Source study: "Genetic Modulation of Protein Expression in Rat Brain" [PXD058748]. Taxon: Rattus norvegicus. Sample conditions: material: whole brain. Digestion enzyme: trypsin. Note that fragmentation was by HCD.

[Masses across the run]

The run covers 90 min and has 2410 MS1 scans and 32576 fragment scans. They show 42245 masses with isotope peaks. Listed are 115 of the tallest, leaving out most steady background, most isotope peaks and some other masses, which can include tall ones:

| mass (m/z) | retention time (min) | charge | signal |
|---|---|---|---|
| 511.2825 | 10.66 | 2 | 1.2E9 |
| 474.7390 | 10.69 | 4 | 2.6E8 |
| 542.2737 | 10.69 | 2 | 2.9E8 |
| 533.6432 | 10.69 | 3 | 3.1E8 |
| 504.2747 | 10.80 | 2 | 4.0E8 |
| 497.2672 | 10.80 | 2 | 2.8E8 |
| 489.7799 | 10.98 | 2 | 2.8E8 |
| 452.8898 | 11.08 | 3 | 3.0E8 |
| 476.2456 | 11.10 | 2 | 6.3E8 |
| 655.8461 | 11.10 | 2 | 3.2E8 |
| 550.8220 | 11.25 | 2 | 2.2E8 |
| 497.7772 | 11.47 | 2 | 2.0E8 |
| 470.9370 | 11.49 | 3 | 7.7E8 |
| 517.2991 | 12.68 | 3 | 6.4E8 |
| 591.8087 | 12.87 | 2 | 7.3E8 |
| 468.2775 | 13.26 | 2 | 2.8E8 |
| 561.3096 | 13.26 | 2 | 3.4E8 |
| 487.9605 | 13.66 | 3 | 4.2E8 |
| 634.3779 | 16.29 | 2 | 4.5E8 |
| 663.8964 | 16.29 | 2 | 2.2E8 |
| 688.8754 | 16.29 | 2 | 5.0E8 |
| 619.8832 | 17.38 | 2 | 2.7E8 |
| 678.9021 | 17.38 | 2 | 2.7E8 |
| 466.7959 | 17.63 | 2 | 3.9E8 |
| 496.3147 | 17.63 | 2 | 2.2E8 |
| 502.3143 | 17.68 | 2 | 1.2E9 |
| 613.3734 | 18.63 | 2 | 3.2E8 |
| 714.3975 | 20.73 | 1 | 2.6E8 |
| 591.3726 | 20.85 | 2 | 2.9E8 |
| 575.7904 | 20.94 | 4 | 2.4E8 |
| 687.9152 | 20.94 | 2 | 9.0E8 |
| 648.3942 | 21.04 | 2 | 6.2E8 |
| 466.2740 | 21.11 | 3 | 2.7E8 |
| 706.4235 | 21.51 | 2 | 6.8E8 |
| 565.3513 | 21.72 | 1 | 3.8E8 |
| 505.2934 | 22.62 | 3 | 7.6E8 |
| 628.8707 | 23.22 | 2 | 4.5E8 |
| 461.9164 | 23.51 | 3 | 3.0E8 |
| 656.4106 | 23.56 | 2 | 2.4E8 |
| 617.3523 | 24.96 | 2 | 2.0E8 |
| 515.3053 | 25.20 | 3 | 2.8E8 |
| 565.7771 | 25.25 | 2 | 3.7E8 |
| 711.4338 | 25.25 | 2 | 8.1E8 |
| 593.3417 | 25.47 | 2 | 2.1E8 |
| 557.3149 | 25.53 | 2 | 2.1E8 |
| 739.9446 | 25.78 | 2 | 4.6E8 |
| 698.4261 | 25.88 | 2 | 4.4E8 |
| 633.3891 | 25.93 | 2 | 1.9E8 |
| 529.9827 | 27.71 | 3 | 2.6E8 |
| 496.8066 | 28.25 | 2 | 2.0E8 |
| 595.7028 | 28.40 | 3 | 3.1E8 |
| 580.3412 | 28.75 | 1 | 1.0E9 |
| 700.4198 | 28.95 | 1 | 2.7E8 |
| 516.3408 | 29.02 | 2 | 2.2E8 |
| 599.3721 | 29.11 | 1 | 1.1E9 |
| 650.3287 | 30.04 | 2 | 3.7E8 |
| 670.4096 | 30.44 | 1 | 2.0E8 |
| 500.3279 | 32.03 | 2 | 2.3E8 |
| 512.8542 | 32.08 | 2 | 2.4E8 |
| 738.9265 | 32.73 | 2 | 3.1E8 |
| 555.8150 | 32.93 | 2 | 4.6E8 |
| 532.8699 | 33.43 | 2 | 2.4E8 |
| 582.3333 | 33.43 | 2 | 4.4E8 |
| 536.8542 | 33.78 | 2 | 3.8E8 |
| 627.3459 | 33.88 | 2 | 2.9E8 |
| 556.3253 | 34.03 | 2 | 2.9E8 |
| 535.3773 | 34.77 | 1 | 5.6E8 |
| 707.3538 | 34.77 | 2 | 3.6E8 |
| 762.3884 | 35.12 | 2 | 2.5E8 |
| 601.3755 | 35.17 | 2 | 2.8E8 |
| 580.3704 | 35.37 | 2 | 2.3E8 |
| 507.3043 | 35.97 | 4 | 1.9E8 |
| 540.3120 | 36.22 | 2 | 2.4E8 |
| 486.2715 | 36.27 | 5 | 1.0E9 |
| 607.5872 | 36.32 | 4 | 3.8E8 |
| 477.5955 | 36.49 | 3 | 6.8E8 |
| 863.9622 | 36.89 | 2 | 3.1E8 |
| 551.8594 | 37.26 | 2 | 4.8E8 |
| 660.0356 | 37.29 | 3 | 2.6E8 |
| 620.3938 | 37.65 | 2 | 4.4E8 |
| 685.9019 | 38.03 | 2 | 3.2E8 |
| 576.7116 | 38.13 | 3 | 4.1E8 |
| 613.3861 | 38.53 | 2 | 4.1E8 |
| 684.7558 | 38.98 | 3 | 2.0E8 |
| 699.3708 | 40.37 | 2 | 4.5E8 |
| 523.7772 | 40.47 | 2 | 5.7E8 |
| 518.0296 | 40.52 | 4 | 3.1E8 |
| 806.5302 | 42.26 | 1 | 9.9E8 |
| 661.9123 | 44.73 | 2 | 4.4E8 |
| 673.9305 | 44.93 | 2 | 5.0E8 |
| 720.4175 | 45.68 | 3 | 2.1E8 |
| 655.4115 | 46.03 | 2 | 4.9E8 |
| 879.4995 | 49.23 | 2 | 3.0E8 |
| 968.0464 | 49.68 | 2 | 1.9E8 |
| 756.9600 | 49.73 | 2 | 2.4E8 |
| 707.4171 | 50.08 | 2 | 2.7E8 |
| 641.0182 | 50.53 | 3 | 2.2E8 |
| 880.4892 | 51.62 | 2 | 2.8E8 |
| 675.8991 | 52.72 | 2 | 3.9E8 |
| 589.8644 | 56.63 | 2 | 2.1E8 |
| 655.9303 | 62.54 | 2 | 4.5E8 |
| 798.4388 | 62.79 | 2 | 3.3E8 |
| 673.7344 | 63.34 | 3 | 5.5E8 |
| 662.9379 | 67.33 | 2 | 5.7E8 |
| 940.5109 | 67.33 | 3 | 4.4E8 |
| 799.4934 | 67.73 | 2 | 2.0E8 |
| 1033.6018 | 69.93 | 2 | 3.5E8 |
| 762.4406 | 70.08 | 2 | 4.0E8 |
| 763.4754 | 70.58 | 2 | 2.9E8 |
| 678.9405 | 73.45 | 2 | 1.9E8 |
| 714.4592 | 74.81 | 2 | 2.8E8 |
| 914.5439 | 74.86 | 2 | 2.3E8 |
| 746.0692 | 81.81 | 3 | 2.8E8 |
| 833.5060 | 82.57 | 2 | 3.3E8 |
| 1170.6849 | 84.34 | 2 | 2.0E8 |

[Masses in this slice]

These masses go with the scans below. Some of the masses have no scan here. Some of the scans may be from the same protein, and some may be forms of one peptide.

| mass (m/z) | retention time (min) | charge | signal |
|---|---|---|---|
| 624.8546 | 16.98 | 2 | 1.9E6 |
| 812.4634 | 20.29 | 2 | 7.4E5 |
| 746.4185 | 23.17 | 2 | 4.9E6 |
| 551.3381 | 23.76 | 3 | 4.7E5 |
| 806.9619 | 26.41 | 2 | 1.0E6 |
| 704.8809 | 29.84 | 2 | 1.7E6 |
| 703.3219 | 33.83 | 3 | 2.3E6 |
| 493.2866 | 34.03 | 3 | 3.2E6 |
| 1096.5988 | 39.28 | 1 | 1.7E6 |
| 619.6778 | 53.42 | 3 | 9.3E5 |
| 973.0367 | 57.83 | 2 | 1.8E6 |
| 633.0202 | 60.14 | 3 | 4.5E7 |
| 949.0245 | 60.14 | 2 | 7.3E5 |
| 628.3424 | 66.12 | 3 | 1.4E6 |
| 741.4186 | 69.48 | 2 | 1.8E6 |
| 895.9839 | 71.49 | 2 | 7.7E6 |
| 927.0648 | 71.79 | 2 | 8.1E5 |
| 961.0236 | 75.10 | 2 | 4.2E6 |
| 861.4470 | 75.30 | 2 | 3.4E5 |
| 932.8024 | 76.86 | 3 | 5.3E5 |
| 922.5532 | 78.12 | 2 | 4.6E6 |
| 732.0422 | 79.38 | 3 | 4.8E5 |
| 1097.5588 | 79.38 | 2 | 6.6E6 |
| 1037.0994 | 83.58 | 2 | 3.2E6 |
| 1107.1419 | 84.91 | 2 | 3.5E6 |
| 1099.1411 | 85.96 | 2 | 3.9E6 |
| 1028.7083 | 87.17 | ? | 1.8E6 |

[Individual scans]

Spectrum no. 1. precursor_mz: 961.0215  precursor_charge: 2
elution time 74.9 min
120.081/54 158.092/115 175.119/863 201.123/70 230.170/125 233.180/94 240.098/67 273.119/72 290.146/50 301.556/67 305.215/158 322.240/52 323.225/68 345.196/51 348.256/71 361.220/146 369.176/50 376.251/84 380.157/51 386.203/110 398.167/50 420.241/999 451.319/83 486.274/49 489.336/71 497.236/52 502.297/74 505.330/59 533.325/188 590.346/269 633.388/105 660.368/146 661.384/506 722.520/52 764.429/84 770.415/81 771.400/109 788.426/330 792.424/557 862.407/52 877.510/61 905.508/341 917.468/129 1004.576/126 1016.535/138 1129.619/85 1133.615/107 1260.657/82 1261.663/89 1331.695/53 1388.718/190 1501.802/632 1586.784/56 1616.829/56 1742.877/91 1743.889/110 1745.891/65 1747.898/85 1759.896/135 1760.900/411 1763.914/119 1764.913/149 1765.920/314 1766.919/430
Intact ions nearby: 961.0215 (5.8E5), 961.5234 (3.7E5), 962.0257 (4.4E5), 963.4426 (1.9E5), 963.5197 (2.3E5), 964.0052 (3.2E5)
Interpreted peaks:
mz,ion
175.119,y1
290.146,y2
502.297,y4
660.368,y6
788.426,y7
917.468,y8
1016.535,y9
1129.619,y10
1260.657,y11
1331.695,y12
1388.718,y13
1501.802,y14
420.241,b1
533.325,b2
590.346,b3
661.384,b4
792.424,b5
905.508,b6
1004.576,b7
1133.615,b8
158.092,y1-NH3
273.119,y2-NH3
386.203,y3-NH3
770.415,y7-H2O
771.400,y7-NH3
505.330,a2
633.388,a4
764.429,a5
877.510,a6
201.123,int. TV
305.215,tag ion
1261.663,y11 iso1
Possible identities:
1) (+304.21)-DLGAMIVEQGTVLDR	confident

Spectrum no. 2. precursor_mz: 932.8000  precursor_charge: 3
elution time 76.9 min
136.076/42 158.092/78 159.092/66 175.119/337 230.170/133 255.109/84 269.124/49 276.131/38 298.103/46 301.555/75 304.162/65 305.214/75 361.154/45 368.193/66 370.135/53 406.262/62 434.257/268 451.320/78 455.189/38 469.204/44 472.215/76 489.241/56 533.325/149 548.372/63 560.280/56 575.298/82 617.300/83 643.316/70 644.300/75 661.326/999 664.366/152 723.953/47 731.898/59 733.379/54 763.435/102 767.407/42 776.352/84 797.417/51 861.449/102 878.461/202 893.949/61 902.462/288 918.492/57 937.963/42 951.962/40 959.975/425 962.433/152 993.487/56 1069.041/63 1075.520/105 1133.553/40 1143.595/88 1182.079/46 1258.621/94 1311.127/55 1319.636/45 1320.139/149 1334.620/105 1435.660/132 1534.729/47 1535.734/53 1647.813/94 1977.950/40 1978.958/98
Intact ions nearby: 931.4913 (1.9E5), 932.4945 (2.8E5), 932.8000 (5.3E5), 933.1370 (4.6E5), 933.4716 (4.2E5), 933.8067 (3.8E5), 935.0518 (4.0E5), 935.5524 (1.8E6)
Interpreted peaks:
mz,ion
175.119,y1
304.162,y2
489.241,y4
560.280,y5
661.326,y6
776.352,y7
962.433,y8
1075.520,y9
1334.620,y11
1435.660,y12
1534.729,y13
1647.813,y14
902.462,y15^2+
959.975,y16^2+
1182.079,y20^2+
434.257,b1
533.325,b2
664.366,b3
763.435,b4
878.461,b5
993.487,b6
575.298,b7^2+
731.898,b10^2+
797.417,b11^2+
861.449,b12^2+
158.092,y1-NH3
472.215,y4-NH3
643.316,y6-H2O
644.300,y6-NH3
893.949,y15-NH3^2+
406.262,a1
361.154,int. TMQ
159.092,Imm-W
305.214,tag ion
1535.734,y13 iso1
Possible identities:
1) (+304.21)-EVMVDDRLVTMQIWDTAGQER	confident

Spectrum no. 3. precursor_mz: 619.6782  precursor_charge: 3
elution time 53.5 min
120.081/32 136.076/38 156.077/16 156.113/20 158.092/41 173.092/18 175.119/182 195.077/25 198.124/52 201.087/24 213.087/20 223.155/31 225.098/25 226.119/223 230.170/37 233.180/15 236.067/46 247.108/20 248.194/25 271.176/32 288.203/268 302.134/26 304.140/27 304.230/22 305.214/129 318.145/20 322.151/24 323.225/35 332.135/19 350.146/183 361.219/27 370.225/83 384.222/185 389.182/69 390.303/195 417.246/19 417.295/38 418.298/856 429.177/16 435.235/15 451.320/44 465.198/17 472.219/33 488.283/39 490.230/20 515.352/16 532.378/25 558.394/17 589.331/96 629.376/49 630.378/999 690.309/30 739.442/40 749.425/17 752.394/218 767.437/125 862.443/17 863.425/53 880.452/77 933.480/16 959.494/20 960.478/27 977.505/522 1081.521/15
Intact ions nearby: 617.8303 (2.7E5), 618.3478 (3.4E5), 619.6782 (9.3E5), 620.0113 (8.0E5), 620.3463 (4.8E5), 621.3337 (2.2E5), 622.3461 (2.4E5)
Interpreted peaks:
mz,ion
175.119,y1
288.203,y2
417.246,y3
488.283,y4
589.331,y5
752.394,y6
880.452,y7
977.505,y8
418.298,b1
515.352,b2
630.378,b3
767.437,b4
384.222,b4^2+
158.092,y1-NH3
271.176,y2-NH3
862.443,y7-H2O
863.425,y7-NH3
959.494,y8-H2O
960.478,y8-NH3
749.425,b4-H2O
390.303,a1
739.442,a4
173.092,int. TA
198.124,int. PQ-CO
201.087,int. AE
213.087,int. PD
226.119,int. PQ
302.134,int. TAE
350.146,int. PDH
389.182,int. PQY
465.198,int. YTAE
490.230,int. PQYT
690.309,int. PQYTAE
136.076,Imm-Y
305.214,tag ion
Possible identities:
1) (+304.21)-IPDHIPQYTAELR	confident

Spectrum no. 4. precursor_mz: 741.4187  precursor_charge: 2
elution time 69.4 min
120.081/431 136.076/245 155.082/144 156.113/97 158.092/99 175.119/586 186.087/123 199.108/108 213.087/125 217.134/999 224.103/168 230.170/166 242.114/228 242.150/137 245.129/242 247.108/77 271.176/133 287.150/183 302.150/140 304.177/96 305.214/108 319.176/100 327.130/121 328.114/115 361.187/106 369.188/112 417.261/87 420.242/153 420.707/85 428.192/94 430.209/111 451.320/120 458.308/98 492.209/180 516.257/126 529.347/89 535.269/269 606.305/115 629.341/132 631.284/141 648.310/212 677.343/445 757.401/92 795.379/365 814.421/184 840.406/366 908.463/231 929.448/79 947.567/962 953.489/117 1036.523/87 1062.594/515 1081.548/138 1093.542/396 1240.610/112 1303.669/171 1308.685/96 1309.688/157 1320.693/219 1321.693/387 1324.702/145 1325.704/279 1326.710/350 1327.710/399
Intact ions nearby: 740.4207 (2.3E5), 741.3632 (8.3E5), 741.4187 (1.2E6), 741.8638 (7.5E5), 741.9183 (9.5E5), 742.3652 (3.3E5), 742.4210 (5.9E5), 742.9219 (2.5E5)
Interpreted peaks:
mz,ion
175.119,y1
458.308,y4
529.347,y5
947.567,y9
1062.594,y10
420.242,b1
535.269,b2
606.305,b3
677.343,b4
840.406,b5
953.489,b6
1081.548,b8
158.092,y1-NH3
271.176,y2-NH3
242.150,int. LAG
136.076,Imm-Y
305.214,tag ion
Possible identities:
1) (+304.21)-DDAAYLAGLIR	confident

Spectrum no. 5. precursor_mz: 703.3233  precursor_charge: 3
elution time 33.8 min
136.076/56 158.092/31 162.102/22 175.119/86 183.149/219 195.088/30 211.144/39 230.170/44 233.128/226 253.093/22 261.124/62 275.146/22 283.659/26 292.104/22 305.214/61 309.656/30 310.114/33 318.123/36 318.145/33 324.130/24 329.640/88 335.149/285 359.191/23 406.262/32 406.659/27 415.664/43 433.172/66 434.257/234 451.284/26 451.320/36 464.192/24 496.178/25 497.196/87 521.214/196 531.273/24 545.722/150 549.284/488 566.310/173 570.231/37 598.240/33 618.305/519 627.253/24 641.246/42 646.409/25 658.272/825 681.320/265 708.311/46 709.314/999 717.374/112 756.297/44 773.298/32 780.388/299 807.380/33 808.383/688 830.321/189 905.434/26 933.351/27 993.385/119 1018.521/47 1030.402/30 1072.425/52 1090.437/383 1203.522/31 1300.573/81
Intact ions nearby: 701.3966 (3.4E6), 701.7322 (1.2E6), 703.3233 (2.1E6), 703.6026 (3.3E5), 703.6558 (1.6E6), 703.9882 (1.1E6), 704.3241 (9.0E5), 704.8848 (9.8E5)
Interpreted peaks:
mz,ion
175.119,y1
335.149,y2
464.192,y3
521.214,y4
658.272,y5
329.640,y5^2+
773.298,y6
830.321,y7
415.664,y7^2+
993.385,y8
497.196,y8^2+
1090.437,y9
545.722,y9^2+
1203.522,y10
1300.573,y11
434.257,b1
549.284,b2
709.314,b3
808.383,b4
905.434,b5
1018.521,b6
158.092,y1-NH3
318.123,y2-NH3
641.246,y5-NH3
406.659,y7-H2O^2+
1072.425,y9-H2O
531.273,b2-H2O
406.262,a1
681.320,a3
780.388,a4
183.149,int. PL-CO
195.088,int. HG
211.144,int. PL
233.128,int. PY-CO
253.093,int. DH
261.124,int. PY
310.114,int. GDH
318.145,int. PYG
324.130,int. HGE
433.172,int. PYGD
570.231,int. PYGDH
627.253,int. PYGDHG
136.076,Imm-Y
305.214,tag ion
Possible identities:
1) (+304.21)-EDC(+57.02)VPLPYGDHGEC(+57.02)R	confident

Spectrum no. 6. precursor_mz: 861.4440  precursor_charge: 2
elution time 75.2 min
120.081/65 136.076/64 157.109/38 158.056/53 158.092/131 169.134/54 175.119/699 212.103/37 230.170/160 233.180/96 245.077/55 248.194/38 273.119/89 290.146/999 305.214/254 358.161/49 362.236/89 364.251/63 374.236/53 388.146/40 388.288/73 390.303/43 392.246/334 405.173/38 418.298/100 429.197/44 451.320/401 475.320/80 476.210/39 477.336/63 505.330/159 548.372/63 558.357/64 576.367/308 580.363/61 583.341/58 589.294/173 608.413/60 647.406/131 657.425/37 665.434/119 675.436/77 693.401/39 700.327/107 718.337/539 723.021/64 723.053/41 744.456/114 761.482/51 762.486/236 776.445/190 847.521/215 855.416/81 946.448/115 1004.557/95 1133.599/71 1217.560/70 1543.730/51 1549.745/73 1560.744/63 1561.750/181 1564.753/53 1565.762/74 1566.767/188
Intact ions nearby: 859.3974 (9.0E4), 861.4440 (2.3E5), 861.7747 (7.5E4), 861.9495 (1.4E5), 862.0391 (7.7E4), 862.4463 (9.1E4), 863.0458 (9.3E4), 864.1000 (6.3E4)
Interpreted peaks:
mz,ion
175.119,y1
290.146,y2
405.173,y3
476.210,y4
589.294,y5
718.337,y6
946.448,y8
1217.560,y11
392.246,b1
505.330,b2
576.367,b3
647.406,b4
776.445,b5
1004.557,b7
1133.599,b8
157.109,y1-H2O
158.092,y1-NH3
273.119,y2-NH3
388.146,y3-NH3
700.327,y6-H2O
558.357,b3-H2O
364.251,a1
477.336,a2
548.372,a3
245.077,int. DE
358.161,int. ELD
429.197,int. AELD
305.214,tag ion
Possible identities:
1) (+304.21)-SIAAELDELADDR	confident

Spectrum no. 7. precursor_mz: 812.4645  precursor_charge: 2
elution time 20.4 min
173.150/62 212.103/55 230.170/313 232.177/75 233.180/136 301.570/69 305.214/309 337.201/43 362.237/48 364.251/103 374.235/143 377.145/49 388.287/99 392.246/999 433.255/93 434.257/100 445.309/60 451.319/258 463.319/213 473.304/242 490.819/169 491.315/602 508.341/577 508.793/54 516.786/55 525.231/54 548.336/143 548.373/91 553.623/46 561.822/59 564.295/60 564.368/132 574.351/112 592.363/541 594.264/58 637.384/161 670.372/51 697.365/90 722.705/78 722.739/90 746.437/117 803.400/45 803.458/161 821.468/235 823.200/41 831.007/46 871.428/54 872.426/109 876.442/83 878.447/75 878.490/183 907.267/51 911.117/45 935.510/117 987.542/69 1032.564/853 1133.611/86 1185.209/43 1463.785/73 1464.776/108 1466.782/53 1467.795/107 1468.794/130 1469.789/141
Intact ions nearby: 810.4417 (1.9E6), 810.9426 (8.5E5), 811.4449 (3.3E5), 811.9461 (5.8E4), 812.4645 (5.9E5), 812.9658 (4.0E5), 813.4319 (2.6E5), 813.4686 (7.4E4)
Interpreted peaks:
mz,ion
451.319,y1
508.341,y2
637.384,y3
821.468,y5
878.490,y6
935.510,y7
1032.564,y8
516.786,y8^2+
1133.611,y9
392.246,b1
491.315,b2
592.363,b3
746.437,b5
803.458,b6
987.542,b8
473.304,b2-H2O
574.351,b3-H2O
364.251,a1
463.319,a2
564.368,a3
212.103,int. PGG
525.231,int. PGGPSE
305.214,tag ion
Possible identities:
1) (+304.21)-SVTPGGPSEGK(+304.21)	confident

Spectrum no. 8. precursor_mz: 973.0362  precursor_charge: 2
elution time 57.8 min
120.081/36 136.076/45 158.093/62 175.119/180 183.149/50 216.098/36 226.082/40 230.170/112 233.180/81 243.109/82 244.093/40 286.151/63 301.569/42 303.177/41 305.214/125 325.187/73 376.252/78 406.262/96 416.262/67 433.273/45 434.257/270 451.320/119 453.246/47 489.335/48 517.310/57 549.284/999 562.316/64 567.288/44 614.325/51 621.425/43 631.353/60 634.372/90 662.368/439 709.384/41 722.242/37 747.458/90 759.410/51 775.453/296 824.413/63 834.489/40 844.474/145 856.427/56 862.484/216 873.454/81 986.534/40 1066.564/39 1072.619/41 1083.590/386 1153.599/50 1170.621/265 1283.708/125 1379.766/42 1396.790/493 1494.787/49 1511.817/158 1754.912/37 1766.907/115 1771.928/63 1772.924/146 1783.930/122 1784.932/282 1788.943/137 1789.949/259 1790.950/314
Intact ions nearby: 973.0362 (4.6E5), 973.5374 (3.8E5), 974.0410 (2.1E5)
Interpreted peaks:
mz,ion
175.119,y1
303.177,y2
416.262,y3
517.310,y4
631.353,y5
759.410,y6
873.454,y7
986.534,y8
1083.590,y9
1170.621,y10
1283.708,y11
1396.790,y12
1511.817,y13
434.257,b1
549.284,b2
662.368,b3
775.453,b4
862.484,b5
1072.619,b7
158.093,y1-NH3
286.151,y2-NH3
614.325,y5-NH3
856.427,y7-NH3
1066.564,y9-NH3
1153.599,y10-NH3
1379.766,y12-NH3
1494.787,y13-NH3
844.474,b5-H2O
406.262,a1
634.372,a3
747.458,a4
834.489,a5
216.098,int. NT
243.109,int. NQ
325.187,int. PIN
453.246,int. PINQ
567.288,int. PINQN
305.214,tag ion
Possible identities:
1) (+304.21)-EDLLSPINQNTLQR	confident

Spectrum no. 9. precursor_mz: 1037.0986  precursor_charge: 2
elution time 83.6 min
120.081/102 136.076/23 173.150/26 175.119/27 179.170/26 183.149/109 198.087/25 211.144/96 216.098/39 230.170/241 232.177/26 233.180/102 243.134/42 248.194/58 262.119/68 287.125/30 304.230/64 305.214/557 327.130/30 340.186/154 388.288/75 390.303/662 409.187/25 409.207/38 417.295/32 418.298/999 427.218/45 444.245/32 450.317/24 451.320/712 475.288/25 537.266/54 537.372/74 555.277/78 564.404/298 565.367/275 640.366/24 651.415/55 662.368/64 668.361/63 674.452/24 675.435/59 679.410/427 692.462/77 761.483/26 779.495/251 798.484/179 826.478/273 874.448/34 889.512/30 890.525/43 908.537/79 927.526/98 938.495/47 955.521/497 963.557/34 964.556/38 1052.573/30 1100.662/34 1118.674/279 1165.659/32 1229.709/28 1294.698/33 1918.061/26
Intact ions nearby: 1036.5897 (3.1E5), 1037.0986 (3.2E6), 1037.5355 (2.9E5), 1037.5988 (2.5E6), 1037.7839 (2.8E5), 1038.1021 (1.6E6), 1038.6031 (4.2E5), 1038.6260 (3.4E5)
Interpreted peaks:
mz,ion
451.320,y1
564.404,y2
692.462,y3
779.495,y4
908.537,y5
1118.674,y7
418.298,b1
565.367,b2
679.410,b3
826.478,b4
955.521,b5
1052.573,b6
1165.659,b7
1294.698,b8
674.452,y3-H2O
675.435,y3-NH3
761.483,y4-H2O
890.525,y5-H2O
1100.662,y7-H2O
1229.709,y8-H2O
938.495,b5-NH3
390.303,a1
537.372,a2
651.415,a3
798.484,a4
927.526,a5
183.149,int. PL-CO
198.087,int. SQ-H2O
211.144,int. PL
216.098,int. SQ
243.134,int. LE
262.119,int. FN
340.186,int. EPL
409.187,int. FNF
427.218,int. PLES
555.277,int. PLESQ
668.361,int. PLESQI
120.081,Imm-F
305.214,tag ion
Possible identities:
1) (+304.21)-IFNFEPLESQIK(+304.21)	confident

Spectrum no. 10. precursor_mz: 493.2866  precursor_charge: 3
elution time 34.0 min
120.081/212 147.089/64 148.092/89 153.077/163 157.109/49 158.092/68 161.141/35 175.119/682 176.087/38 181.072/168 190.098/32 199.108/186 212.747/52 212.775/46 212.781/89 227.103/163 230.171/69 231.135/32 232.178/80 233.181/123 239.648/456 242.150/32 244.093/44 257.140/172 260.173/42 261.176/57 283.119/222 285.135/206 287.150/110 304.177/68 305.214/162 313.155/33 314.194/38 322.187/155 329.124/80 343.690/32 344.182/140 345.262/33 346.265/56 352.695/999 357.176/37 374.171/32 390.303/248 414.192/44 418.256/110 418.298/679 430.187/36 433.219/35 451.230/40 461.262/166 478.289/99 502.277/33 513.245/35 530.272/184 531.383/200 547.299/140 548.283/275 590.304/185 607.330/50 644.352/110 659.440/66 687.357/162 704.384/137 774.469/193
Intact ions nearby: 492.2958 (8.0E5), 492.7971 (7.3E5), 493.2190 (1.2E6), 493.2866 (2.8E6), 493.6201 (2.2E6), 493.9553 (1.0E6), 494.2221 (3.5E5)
Interpreted peaks:
mz,ion
175.119,y1
478.289,y3
239.648,y3^2+
607.330,y4
704.384,y5
352.695,y5^2+
418.298,b1
531.383,b2
659.440,b3
774.469,b4
157.109,y1-H2O
158.092,y1-NH3
314.194,y2-NH3
461.262,y3-NH3
231.135,y3-NH3^2+
590.304,y4-NH3
687.357,y5-NH3
343.690,y5-H2O^2+
344.182,y5-NH3^2+
390.303,a1
199.108,int. PE-CO
227.103,int. PE
242.150,int. IQ
244.093,int. QD
304.177,int. FR
357.176,int. IQD
374.171,int. PEF
433.219,int. EFR
530.272,int. PEFR
120.081,Imm-F
305.214,tag ion
Possible identities:
1) (+304.21)-IIQDPEFRR	confident

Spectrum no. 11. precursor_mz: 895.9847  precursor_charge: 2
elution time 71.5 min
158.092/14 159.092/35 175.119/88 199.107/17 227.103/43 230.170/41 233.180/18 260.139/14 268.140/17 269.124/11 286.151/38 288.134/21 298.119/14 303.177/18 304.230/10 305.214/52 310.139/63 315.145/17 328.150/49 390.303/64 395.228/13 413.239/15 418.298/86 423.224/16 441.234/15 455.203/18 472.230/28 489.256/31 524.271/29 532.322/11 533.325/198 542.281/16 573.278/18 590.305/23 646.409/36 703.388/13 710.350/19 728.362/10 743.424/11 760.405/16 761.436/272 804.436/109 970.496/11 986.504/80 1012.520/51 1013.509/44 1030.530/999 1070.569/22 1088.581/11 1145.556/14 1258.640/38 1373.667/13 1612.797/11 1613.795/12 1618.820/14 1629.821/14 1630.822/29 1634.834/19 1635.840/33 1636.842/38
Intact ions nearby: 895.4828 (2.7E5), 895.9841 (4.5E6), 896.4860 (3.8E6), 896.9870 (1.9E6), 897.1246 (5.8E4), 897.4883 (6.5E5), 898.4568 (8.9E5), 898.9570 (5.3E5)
Interpreted peaks:
mz,ion
175.119,y1
303.177,y2
489.256,y3
590.305,y4
703.388,y5
804.436,y6
1030.530,y8
1145.556,y9
573.278,y9^2+
1258.640,y10
1373.667,y11
418.298,b1
533.325,b2
646.409,b3
761.436,b4
1088.581,b7
158.092,y1-NH3
286.151,y2-NH3
472.230,y3-NH3
1012.520,y8-H2O
1013.509,y8-NH3
743.424,b4-H2O
1070.569,b7-H2O
390.303,a1
199.107,int. PE-CO
227.103,int. PE
260.139,int. TW-CO
288.134,int. TW
310.139,int. PET-H2O
315.145,int. WQ
328.150,int. PET
441.234,int. PETI
542.281,int. PETIT
728.362,int. PETITW
159.092,Imm-W
305.214,tag ion
Possible identities:
1) (+304.21)-LDIDPETITWQR	confident

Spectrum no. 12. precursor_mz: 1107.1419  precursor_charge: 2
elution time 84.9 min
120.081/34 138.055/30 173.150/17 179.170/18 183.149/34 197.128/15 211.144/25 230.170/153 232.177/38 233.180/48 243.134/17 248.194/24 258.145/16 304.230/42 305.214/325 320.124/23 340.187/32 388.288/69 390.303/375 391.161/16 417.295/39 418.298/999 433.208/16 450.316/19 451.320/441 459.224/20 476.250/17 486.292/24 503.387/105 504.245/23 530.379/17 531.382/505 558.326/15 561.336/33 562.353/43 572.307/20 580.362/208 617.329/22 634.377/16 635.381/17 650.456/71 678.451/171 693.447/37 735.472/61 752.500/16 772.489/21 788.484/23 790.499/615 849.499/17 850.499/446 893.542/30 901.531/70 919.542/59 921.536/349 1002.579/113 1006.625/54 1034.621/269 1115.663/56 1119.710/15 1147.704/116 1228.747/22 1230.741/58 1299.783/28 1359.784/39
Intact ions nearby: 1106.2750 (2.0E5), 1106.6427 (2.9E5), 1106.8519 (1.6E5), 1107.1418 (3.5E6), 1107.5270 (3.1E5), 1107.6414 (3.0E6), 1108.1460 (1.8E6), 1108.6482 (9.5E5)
Interpreted peaks:
mz,ion
451.320,y1
580.362,y2
693.447,y3
790.499,y4
919.542,y5
418.298,b1
531.382,b2
678.451,b3
735.472,b4
850.499,b5
921.536,b6
1034.621,b7
1147.704,b8
562.353,y2-H2O
772.489,y4-H2O
901.531,y5-H2O
1002.579,y6-CH4SO
1115.663,y7-CH4SO
1228.747,y8-CH4SO
1299.783,y9-CH4SO
1230.741,b9-CH4SO
1359.784,b10-CH4SO
390.303,a1
503.387,a2
650.456,a3
893.542,a6
1006.625,a7
1119.710,a8
183.149,int. PL-CO
211.144,int. PL
243.134,int. LE
320.124,int. FGD
340.187,int. EPL
391.161,int. FGDA
433.208,int. IFGD
120.081,Imm-F
305.214,tag ion
Possible identities:
1) (+304.21)-LIFGDALLM(+15.99)EPLEK(+304.21)	confident

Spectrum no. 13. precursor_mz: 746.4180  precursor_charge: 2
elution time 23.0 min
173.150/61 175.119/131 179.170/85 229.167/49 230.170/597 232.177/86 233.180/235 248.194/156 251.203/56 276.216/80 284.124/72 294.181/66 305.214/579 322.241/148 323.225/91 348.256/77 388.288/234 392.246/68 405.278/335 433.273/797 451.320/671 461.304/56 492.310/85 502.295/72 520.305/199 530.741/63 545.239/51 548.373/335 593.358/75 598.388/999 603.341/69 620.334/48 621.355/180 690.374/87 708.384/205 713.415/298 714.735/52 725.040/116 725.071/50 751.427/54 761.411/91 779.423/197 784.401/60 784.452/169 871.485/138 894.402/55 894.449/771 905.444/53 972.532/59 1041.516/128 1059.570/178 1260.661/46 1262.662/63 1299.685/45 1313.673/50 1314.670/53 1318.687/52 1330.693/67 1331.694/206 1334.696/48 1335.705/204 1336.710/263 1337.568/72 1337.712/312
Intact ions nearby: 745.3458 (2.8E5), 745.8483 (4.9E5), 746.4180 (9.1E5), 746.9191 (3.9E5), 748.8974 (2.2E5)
Interpreted peaks:
mz,ion
451.320,y1
598.388,y2
713.415,y3
784.452,y4
871.485,y5
972.532,y6
1059.570,y7
433.273,b1
520.305,b2
621.355,b3
708.384,b4
779.423,b5
894.449,b6
1041.516,b7
502.295,b2-H2O
603.341,b3-H2O
690.374,b4-H2O
761.411,b5-H2O
405.278,a1
492.310,a2
593.358,a3
751.427,a5
305.214,tag ion
Possible identities:
1) (+304.21)-QSTSADFK(+304.21)	confident

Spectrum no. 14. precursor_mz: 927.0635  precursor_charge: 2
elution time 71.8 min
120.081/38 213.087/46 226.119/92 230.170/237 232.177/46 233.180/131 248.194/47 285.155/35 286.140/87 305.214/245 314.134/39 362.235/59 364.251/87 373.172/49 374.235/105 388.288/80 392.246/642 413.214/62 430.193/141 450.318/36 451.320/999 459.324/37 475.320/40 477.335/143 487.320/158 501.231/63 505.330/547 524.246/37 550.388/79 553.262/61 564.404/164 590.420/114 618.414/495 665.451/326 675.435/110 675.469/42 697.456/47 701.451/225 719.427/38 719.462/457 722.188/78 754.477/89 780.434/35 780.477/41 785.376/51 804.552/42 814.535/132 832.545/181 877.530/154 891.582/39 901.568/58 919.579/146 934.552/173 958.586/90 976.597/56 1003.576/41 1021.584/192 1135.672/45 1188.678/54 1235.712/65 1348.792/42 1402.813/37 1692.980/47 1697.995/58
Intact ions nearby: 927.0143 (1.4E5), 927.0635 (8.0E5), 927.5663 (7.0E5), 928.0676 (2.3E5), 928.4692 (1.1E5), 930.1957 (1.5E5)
Interpreted peaks:
mz,ion
451.320,y1
564.404,y2
665.451,y3
780.477,y4
877.530,y5
934.552,y6
1021.584,y7
1235.712,y9
1348.792,y10
392.246,b1
505.330,b2
618.414,b3
719.462,b4
832.545,b5
919.579,b6
976.597,b7
1188.678,b9
1402.813,b11
1003.576,y7-H2O
487.320,b2-H2O
701.451,b4-H2O
814.535,b5-H2O
901.568,b6-H2O
958.586,b7-H2O
364.251,a1
477.335,a2
590.420,a3
804.552,a5
891.582,a6
213.087,int. PD
314.134,int. PDT
305.214,tag ion
Possible identities:
1) (+304.21)-SLLTLSGPDTLK(+304.21)	confident

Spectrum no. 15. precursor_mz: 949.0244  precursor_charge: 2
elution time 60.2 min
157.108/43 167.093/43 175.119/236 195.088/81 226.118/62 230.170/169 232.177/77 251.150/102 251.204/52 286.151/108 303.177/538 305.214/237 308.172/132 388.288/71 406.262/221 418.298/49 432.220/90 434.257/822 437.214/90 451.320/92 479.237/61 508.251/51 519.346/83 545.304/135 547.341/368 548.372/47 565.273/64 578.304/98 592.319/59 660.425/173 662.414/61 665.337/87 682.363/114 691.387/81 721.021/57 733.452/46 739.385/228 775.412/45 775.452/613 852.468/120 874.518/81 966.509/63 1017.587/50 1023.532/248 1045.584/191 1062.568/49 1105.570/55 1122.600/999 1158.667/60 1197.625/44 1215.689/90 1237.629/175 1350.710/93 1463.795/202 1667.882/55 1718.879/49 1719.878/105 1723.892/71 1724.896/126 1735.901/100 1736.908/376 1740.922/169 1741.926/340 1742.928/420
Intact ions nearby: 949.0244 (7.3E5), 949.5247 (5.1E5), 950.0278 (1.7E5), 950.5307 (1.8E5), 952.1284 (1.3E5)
Interpreted peaks:
mz,ion
175.119,y1
303.177,y2
432.220,y3
545.304,y4
682.363,y5
739.385,y6
852.468,y7
966.509,y8
1023.532,y9
1122.600,y10
1237.629,y11
1350.710,y12
1463.795,y13
434.257,b1
547.341,b2
660.425,b3
775.452,b4
874.518,b5
1045.584,b7
1158.667,b8
1215.689,b9
157.108,y1-H2O
286.151,y2-NH3
665.337,y5-NH3
1105.570,y10-NH3
406.262,a1
519.346,a2
1017.587,a7
167.093,int. GH-CO
195.088,int. GH
251.150,int. HL
308.172,int. IGH
437.214,int. GHLE
508.251,int. HLEQ
305.214,tag ion
Possible identities:
1) (+304.21)-ELLDVGNIGHLEQR	confident

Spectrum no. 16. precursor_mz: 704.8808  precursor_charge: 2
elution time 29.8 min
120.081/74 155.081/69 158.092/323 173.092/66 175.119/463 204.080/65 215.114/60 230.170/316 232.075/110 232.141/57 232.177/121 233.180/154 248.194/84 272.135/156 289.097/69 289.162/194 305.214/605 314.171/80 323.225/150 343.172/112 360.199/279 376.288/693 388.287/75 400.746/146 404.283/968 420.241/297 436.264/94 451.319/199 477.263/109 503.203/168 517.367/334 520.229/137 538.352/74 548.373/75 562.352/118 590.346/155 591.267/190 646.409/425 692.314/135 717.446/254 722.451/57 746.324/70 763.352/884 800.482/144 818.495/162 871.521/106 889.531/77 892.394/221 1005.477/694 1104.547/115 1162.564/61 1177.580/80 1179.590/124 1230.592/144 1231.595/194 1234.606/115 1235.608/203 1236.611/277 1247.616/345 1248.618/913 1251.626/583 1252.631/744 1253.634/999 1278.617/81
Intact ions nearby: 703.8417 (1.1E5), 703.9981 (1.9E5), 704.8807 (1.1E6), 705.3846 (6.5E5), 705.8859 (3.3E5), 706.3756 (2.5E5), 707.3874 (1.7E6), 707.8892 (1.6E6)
Interpreted peaks:
mz,ion
175.119,y1
232.141,y2
289.162,y3
360.199,y4
520.229,y5
591.267,y6
692.314,y7
763.352,y8
892.394,y9
1005.477,y10
404.283,b1
517.367,b2
646.409,b3
717.446,b4
818.495,b5
889.531,b6
158.092,y1-NH3
215.114,y2-NH3
272.135,y3-NH3
343.172,y4-NH3
503.203,y5-NH3
746.324,y8-NH3
800.482,b5-H2O
871.521,b6-H2O
376.288,a1
155.081,int. AT-H2O
173.092,int. AT
204.080,int. AC(+57.02)-CO
232.075,int. AC(+57.02)
289.097,int. C(+57.02)AG
314.171,int. LEA
305.214,tag ion
Possible identities:
1) (+304.21)-VLEATAC(+57.02)AGGR	confident

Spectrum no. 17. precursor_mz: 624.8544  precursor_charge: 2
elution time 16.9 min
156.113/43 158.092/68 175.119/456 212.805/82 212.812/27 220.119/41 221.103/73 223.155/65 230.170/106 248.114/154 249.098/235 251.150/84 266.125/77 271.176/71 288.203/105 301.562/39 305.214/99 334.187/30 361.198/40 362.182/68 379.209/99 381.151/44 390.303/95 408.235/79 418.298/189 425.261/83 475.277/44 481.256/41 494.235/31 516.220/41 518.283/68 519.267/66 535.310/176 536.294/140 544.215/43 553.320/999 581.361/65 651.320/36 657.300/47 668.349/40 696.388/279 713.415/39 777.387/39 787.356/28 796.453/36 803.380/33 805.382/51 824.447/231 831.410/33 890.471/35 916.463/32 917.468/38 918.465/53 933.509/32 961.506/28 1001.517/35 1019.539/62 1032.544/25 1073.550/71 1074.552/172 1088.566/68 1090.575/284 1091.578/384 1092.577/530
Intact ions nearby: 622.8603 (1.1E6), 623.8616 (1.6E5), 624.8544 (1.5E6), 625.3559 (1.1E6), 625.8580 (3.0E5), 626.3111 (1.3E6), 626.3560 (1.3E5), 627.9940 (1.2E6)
Interpreted peaks:
mz,ion
175.119,y1
288.203,y2
425.261,y3
553.320,y4
668.349,y5
831.410,y6
418.298,b1
581.361,b2
696.388,b3
824.447,b4
961.506,b5
481.256,b5^2+
158.092,y1-NH3
271.176,y2-NH3
408.235,y3-NH3
535.310,y4-H2O
536.294,y4-NH3
651.320,y5-NH3
390.303,a1
796.453,a4
933.509,a5
223.155,int. HI-CO
251.150,int. HI
266.125,int. QH
379.209,int. QHI
381.151,int. DQH
494.235,int. DQHI
544.215,int. YDQH
305.214,tag ion
Possible identities:
1) (+304.21)-LYDQHIR	confident

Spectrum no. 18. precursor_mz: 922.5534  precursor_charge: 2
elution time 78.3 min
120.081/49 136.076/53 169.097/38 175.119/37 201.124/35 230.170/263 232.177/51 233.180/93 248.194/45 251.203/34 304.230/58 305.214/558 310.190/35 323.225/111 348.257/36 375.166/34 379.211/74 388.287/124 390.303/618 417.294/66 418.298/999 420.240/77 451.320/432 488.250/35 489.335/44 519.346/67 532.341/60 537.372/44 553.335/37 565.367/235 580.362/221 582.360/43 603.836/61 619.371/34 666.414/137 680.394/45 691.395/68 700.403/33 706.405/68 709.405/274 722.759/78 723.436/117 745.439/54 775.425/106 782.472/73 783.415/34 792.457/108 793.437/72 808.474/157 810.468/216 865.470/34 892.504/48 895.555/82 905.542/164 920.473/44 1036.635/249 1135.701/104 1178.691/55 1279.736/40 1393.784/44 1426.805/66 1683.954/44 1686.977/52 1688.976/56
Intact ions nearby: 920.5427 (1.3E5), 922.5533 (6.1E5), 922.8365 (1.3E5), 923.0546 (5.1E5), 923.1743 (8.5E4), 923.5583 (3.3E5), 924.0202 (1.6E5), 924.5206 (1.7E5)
Interpreted peaks:
mz,ion
451.320,y1
580.362,y2
709.405,y3
808.474,y4
1178.691,y8
1279.736,y9
1426.805,y10
418.298,b1
565.367,b2
666.414,b3
723.436,b4
810.468,b5
1036.635,b7
1135.701,b8
1393.784,b10
691.395,y3-H2O
792.457,b5-H2O
905.542,b6-H2O
390.303,a1
537.372,a2
782.472,a5
201.124,int. SL
120.081,Imm-F
305.214,tag ion
Possible identities:
1) (+304.21)-IFTGSLLVEEK(+304.21)	confident

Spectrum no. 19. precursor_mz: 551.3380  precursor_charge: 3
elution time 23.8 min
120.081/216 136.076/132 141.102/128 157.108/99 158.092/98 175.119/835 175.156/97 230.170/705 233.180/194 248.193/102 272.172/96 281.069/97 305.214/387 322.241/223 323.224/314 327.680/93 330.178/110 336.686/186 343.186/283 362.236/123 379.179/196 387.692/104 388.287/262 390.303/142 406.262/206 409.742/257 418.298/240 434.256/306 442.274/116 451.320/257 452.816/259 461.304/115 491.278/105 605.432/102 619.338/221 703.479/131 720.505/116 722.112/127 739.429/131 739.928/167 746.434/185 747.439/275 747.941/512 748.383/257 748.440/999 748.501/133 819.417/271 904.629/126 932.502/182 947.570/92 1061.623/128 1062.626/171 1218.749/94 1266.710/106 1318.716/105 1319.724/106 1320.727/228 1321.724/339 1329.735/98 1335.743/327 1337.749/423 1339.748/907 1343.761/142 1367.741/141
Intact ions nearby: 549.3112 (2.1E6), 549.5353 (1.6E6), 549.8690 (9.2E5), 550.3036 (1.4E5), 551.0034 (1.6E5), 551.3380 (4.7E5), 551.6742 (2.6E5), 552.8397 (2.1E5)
Interpreted peaks:
mz,ion
175.119,y1
720.505,y3
904.629,y5
452.816,y5^2+
1218.749,y8
434.256,b1
491.278,b2
619.338,b3
748.383,b4
819.417,b5
932.502,b6
157.108,y1-H2O
158.092,y1-NH3
703.479,y3-NH3
406.262,a1
305.214,tag ion
Possible identities:
1) (+304.21)-EGQEAILK(+304.21)R	confident

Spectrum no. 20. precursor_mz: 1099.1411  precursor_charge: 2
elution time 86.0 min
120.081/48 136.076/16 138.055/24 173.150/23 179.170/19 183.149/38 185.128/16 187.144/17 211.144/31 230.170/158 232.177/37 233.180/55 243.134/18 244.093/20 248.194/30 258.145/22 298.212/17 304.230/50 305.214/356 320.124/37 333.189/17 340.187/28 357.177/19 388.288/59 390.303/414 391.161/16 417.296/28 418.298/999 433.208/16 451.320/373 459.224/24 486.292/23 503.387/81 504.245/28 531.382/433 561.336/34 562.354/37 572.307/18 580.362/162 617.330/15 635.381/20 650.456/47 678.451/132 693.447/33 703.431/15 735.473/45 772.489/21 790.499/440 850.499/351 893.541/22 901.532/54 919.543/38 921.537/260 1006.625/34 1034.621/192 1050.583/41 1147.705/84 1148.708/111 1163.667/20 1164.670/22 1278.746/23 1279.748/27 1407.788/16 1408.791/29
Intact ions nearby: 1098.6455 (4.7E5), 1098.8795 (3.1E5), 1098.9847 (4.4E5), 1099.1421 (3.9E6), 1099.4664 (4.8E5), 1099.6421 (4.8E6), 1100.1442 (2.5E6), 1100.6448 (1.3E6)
Compared with scan 12, the neutral mass is about 16.00 Da lighter. Shared peaks include that scan's b6, b7, b8, y1, y2, y3, y4 and y5.
Interpreted peaks:
mz,ion
451.320,y1
580.362,y2
693.447,y3
790.499,y4
919.543,y5
1050.583,y6
1163.667,y7
418.298,b1
531.382,b2
678.451,b3
735.473,b4
850.499,b5
921.537,b6
1034.621,b7
1147.705,b8
1278.746,b9
1407.788,b10
562.354,y2-H2O
772.489,y4-H2O
901.532,y5-H2O
390.303,a1
503.387,a2
650.456,a3
893.541,a6
1006.625,a7
183.149,int. PL-CO
185.128,int. AL
211.144,int. PL
243.134,int. LE
244.093,int. GDA
298.212,int. ALL
320.124,int. FGD
340.187,int. EPL
357.177,int. GDAL
391.161,int. FGDA
433.208,int. IFGD
120.081,Imm-F
305.214,tag ion
1148.708,b8 iso1
1164.670,y7 iso1
1279.748,b9 iso1
Possible identities:
1) (+304.21)-LIFGDALLMEPLEK(+304.21)	confident

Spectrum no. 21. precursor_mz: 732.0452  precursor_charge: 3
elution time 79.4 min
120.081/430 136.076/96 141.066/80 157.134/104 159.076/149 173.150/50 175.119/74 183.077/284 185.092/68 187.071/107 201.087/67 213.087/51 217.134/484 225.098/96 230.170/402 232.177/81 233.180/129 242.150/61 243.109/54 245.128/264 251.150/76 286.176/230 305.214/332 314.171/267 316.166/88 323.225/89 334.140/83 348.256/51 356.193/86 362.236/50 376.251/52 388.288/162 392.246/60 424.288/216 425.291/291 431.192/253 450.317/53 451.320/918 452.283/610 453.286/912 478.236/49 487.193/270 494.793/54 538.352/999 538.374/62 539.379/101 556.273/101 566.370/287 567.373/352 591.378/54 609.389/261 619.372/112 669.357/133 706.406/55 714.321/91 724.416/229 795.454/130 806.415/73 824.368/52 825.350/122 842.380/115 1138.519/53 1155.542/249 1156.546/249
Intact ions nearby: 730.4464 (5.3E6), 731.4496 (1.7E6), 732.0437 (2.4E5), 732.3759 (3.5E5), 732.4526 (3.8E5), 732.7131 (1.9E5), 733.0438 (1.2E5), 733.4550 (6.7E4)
Interpreted peaks:
mz,ion
451.320,y1
538.352,y2
609.389,y3
724.416,y4
795.454,y5
201.087,b2
314.171,b3
556.273,b5
669.357,b6
806.415,b7
1155.542,b10
591.378,y3-H2O
706.406,y4-H2O
183.077,b2-H2O
1138.519,b10-NH3
286.176,a3
316.166,int. PFA
334.140,int. FAD
356.193,int. IQN
431.192,int. DPFA
487.193,int. HSFD
120.081,Imm-F
305.214,tag ion
1156.546,b10 iso1
Possible identities:
1) (+42.01)-SAIQNLHSFDPFADASK(+304.21)	confident

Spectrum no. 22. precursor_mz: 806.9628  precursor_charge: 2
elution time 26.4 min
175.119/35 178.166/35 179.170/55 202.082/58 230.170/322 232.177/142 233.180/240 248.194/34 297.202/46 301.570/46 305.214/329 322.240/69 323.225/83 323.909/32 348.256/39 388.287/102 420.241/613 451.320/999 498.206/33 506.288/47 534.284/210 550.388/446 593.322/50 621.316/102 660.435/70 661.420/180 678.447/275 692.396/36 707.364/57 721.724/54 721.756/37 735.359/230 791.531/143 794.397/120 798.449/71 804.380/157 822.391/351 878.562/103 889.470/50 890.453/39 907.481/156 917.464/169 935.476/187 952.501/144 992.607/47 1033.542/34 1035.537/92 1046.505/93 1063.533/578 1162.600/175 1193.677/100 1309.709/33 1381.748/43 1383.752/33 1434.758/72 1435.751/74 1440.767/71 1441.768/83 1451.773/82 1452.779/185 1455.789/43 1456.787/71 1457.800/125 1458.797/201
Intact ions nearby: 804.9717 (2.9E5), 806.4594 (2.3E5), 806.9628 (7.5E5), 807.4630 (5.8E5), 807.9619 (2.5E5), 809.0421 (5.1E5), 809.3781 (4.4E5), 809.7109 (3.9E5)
Interpreted peaks:
mz,ion
451.320,y1
550.388,y2
678.447,y3
791.531,y4
878.562,y5
992.607,y6
1193.677,y8
420.241,b1
534.284,b2
621.316,b3
735.359,b4
822.391,b5
935.476,b6
1063.533,b7
1162.600,b8
660.435,y3-H2O
661.420,y3-NH3
804.380,b5-H2O
917.464,b6-H2O
1046.505,b7-NH3
506.288,a2
593.322,a3
707.364,a4
794.397,a5
907.481,a6
1035.537,a7
798.449,p-NH3^2+
202.082,int. NS
305.214,tag ion
Possible identities:
1) (+304.21)-DNSNSLQVK(+304.21)	confident

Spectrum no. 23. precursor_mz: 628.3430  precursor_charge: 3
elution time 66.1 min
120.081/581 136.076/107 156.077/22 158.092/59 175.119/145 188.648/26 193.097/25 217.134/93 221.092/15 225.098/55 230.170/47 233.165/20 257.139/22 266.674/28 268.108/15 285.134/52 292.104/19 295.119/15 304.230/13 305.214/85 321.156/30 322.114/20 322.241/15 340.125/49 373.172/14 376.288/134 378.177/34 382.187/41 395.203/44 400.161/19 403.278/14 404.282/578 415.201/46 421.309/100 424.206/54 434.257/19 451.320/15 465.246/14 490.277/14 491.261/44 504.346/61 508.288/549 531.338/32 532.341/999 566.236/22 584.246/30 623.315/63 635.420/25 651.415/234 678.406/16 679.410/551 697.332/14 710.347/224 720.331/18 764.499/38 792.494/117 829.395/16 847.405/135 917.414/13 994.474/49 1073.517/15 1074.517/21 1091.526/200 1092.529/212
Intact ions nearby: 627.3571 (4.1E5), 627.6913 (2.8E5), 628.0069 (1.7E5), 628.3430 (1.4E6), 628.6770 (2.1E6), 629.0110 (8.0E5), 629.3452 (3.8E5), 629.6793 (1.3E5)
Interpreted peaks:
mz,ion
175.119,y1
395.203,y3
508.288,y4
623.315,y5
710.347,y6
847.405,y7
424.206,y7^2+
994.474,y8
1091.526,y9
404.282,b1
532.341,b2
679.410,b3
792.494,b4
158.092,y1-NH3
321.156,y2-NH3
378.177,y3-NH3
490.277,y4-H2O
491.261,y4-NH3
829.395,y7-H2O
415.201,y7-H2O^2+
1073.517,y9-H2O
376.288,a1
504.346,a2
651.415,a3
764.499,a4
193.097,int. GY-CO
221.092,int. GY
225.098,int. HS
257.139,int. FH-CO
285.134,int. FH
322.114,int. HSD-H2O
340.125,int. HSD
373.172,int. SDLG
382.187,int. PFH
584.246,int. PFHSD
697.332,int. PFHSDL
120.081,Imm-F
136.076,Imm-Y
305.214,tag ion
1074.517,y9-H2O iso1
1092.529,y9 iso1
Possible identities:
1) (+304.21)-VQFIPFHSDLGYR	confident

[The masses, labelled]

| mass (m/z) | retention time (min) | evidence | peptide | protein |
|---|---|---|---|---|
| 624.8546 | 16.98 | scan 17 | (+304.21)-LYDQHIR | Trim2 |
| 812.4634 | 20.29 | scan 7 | (+304.21)-SVTPGGPSEGK(+304.21) | Frmpd4 |
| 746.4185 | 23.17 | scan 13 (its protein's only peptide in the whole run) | (+304.21)-QSTSADFK(+304.21) | Pabpc1l2b (rests on one peptide) |
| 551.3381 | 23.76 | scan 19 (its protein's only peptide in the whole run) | (+304.21)-EGQEAILK(+304.21)R | Dcps (rests on one peptide) |
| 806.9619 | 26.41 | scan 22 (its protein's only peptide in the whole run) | (+304.21)-DNSNSLQVK(+304.21) | Rasgrp2 (rests on one peptide) |
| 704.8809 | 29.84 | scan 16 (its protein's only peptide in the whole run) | (+304.21)-VLEATAC(+57.02)AGGR | Paox (rests on one peptide) |
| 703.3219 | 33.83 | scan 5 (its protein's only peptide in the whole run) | (+304.21)-EDC(+57.02)VPLPYGDHGEC(+57.02)R | T-kininogen 2 (P08932) (rests on one peptide) |
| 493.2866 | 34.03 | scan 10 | (+304.21)-IIQDPEFRR | Agl |
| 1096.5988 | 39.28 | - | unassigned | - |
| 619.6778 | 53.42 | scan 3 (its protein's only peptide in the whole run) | (+304.21)-IPDHIPQYTAELR | Slit2 (rests on one peptide) |
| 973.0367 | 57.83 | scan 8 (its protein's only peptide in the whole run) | (+304.21)-EDLLSPINQNTLQR | Rictor (rests on one peptide) |
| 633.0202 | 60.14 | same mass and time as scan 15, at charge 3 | (+304.21)-ELLDVGNIGHLEQR | Plcb1 |
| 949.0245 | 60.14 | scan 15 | (+304.21)-ELLDVGNIGHLEQR | Plcb1 |
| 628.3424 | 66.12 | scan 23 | (+304.21)-VQFIPFHSDLGYR | Abhd12 |
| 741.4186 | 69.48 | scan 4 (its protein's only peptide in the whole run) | (+304.21)-DDAAYLAGLIR | Gal3st3 (rests on one peptide) |
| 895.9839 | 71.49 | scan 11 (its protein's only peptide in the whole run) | (+304.21)-LDIDPETITWQR | Mthfd1 (rests on one peptide) |
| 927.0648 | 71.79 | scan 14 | (+304.21)-SLLTLSGPDTLK(+304.21) | Frmpd4 |
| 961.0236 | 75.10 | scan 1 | (+304.21)-DLGAMIVEQGTVLDR | Stx16 |
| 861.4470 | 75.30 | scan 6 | (+304.21)-SIAAELDELADDR | Stx16 |
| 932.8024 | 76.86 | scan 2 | (+304.21)-EVMVDDRLVTMQIWDTAGQER | Rab7a |
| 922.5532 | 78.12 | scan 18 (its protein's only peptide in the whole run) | (+304.21)-IFTGSLLVEEK(+304.21) | Madd (rests on one peptide) |
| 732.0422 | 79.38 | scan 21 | (+42.01)-SAIQNLHSFDPFADASK(+304.21) | Eif1 |
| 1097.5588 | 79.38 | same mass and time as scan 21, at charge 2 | (+42.01)-SAIQNLHSFDPFADASK(+304.21) | Eif1 |
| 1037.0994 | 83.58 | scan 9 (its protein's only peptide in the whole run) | (+304.21)-IFNFEPLESQIK(+304.21) | Uba6 (rests on one peptide) |
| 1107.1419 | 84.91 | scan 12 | (+304.21)-LIFGDALLM(+15.99)EPLEK(+304.21) | Plcb1 |
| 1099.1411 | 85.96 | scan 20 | (+304.21)-LIFGDALLMEPLEK(+304.21) | Plcb1 |
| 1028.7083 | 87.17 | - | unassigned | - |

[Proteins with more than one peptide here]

- Scans 1 and 6: 2 peptides of Syntaxin 16 (Stx16, D3Z9R7). These scans cover residues 41-53 and 257-271 of its 326 residues.
- Scans 7 and 14: 2 peptides of FERM and PDZ domain-containing protein 4 (Frmpd4, A0A8I6ALA6). These scans cover residues 103-113 and 629-640 of its 1759 residues.
- Scans 12, 15 and 20: 2 peptides of 1-phosphatidylinositol 4,5-bisphosphate phosphodiesterase beta-1 (Plcb1, P10687). These scans cover residues 88-101 and 430-443 of its 1216 residues.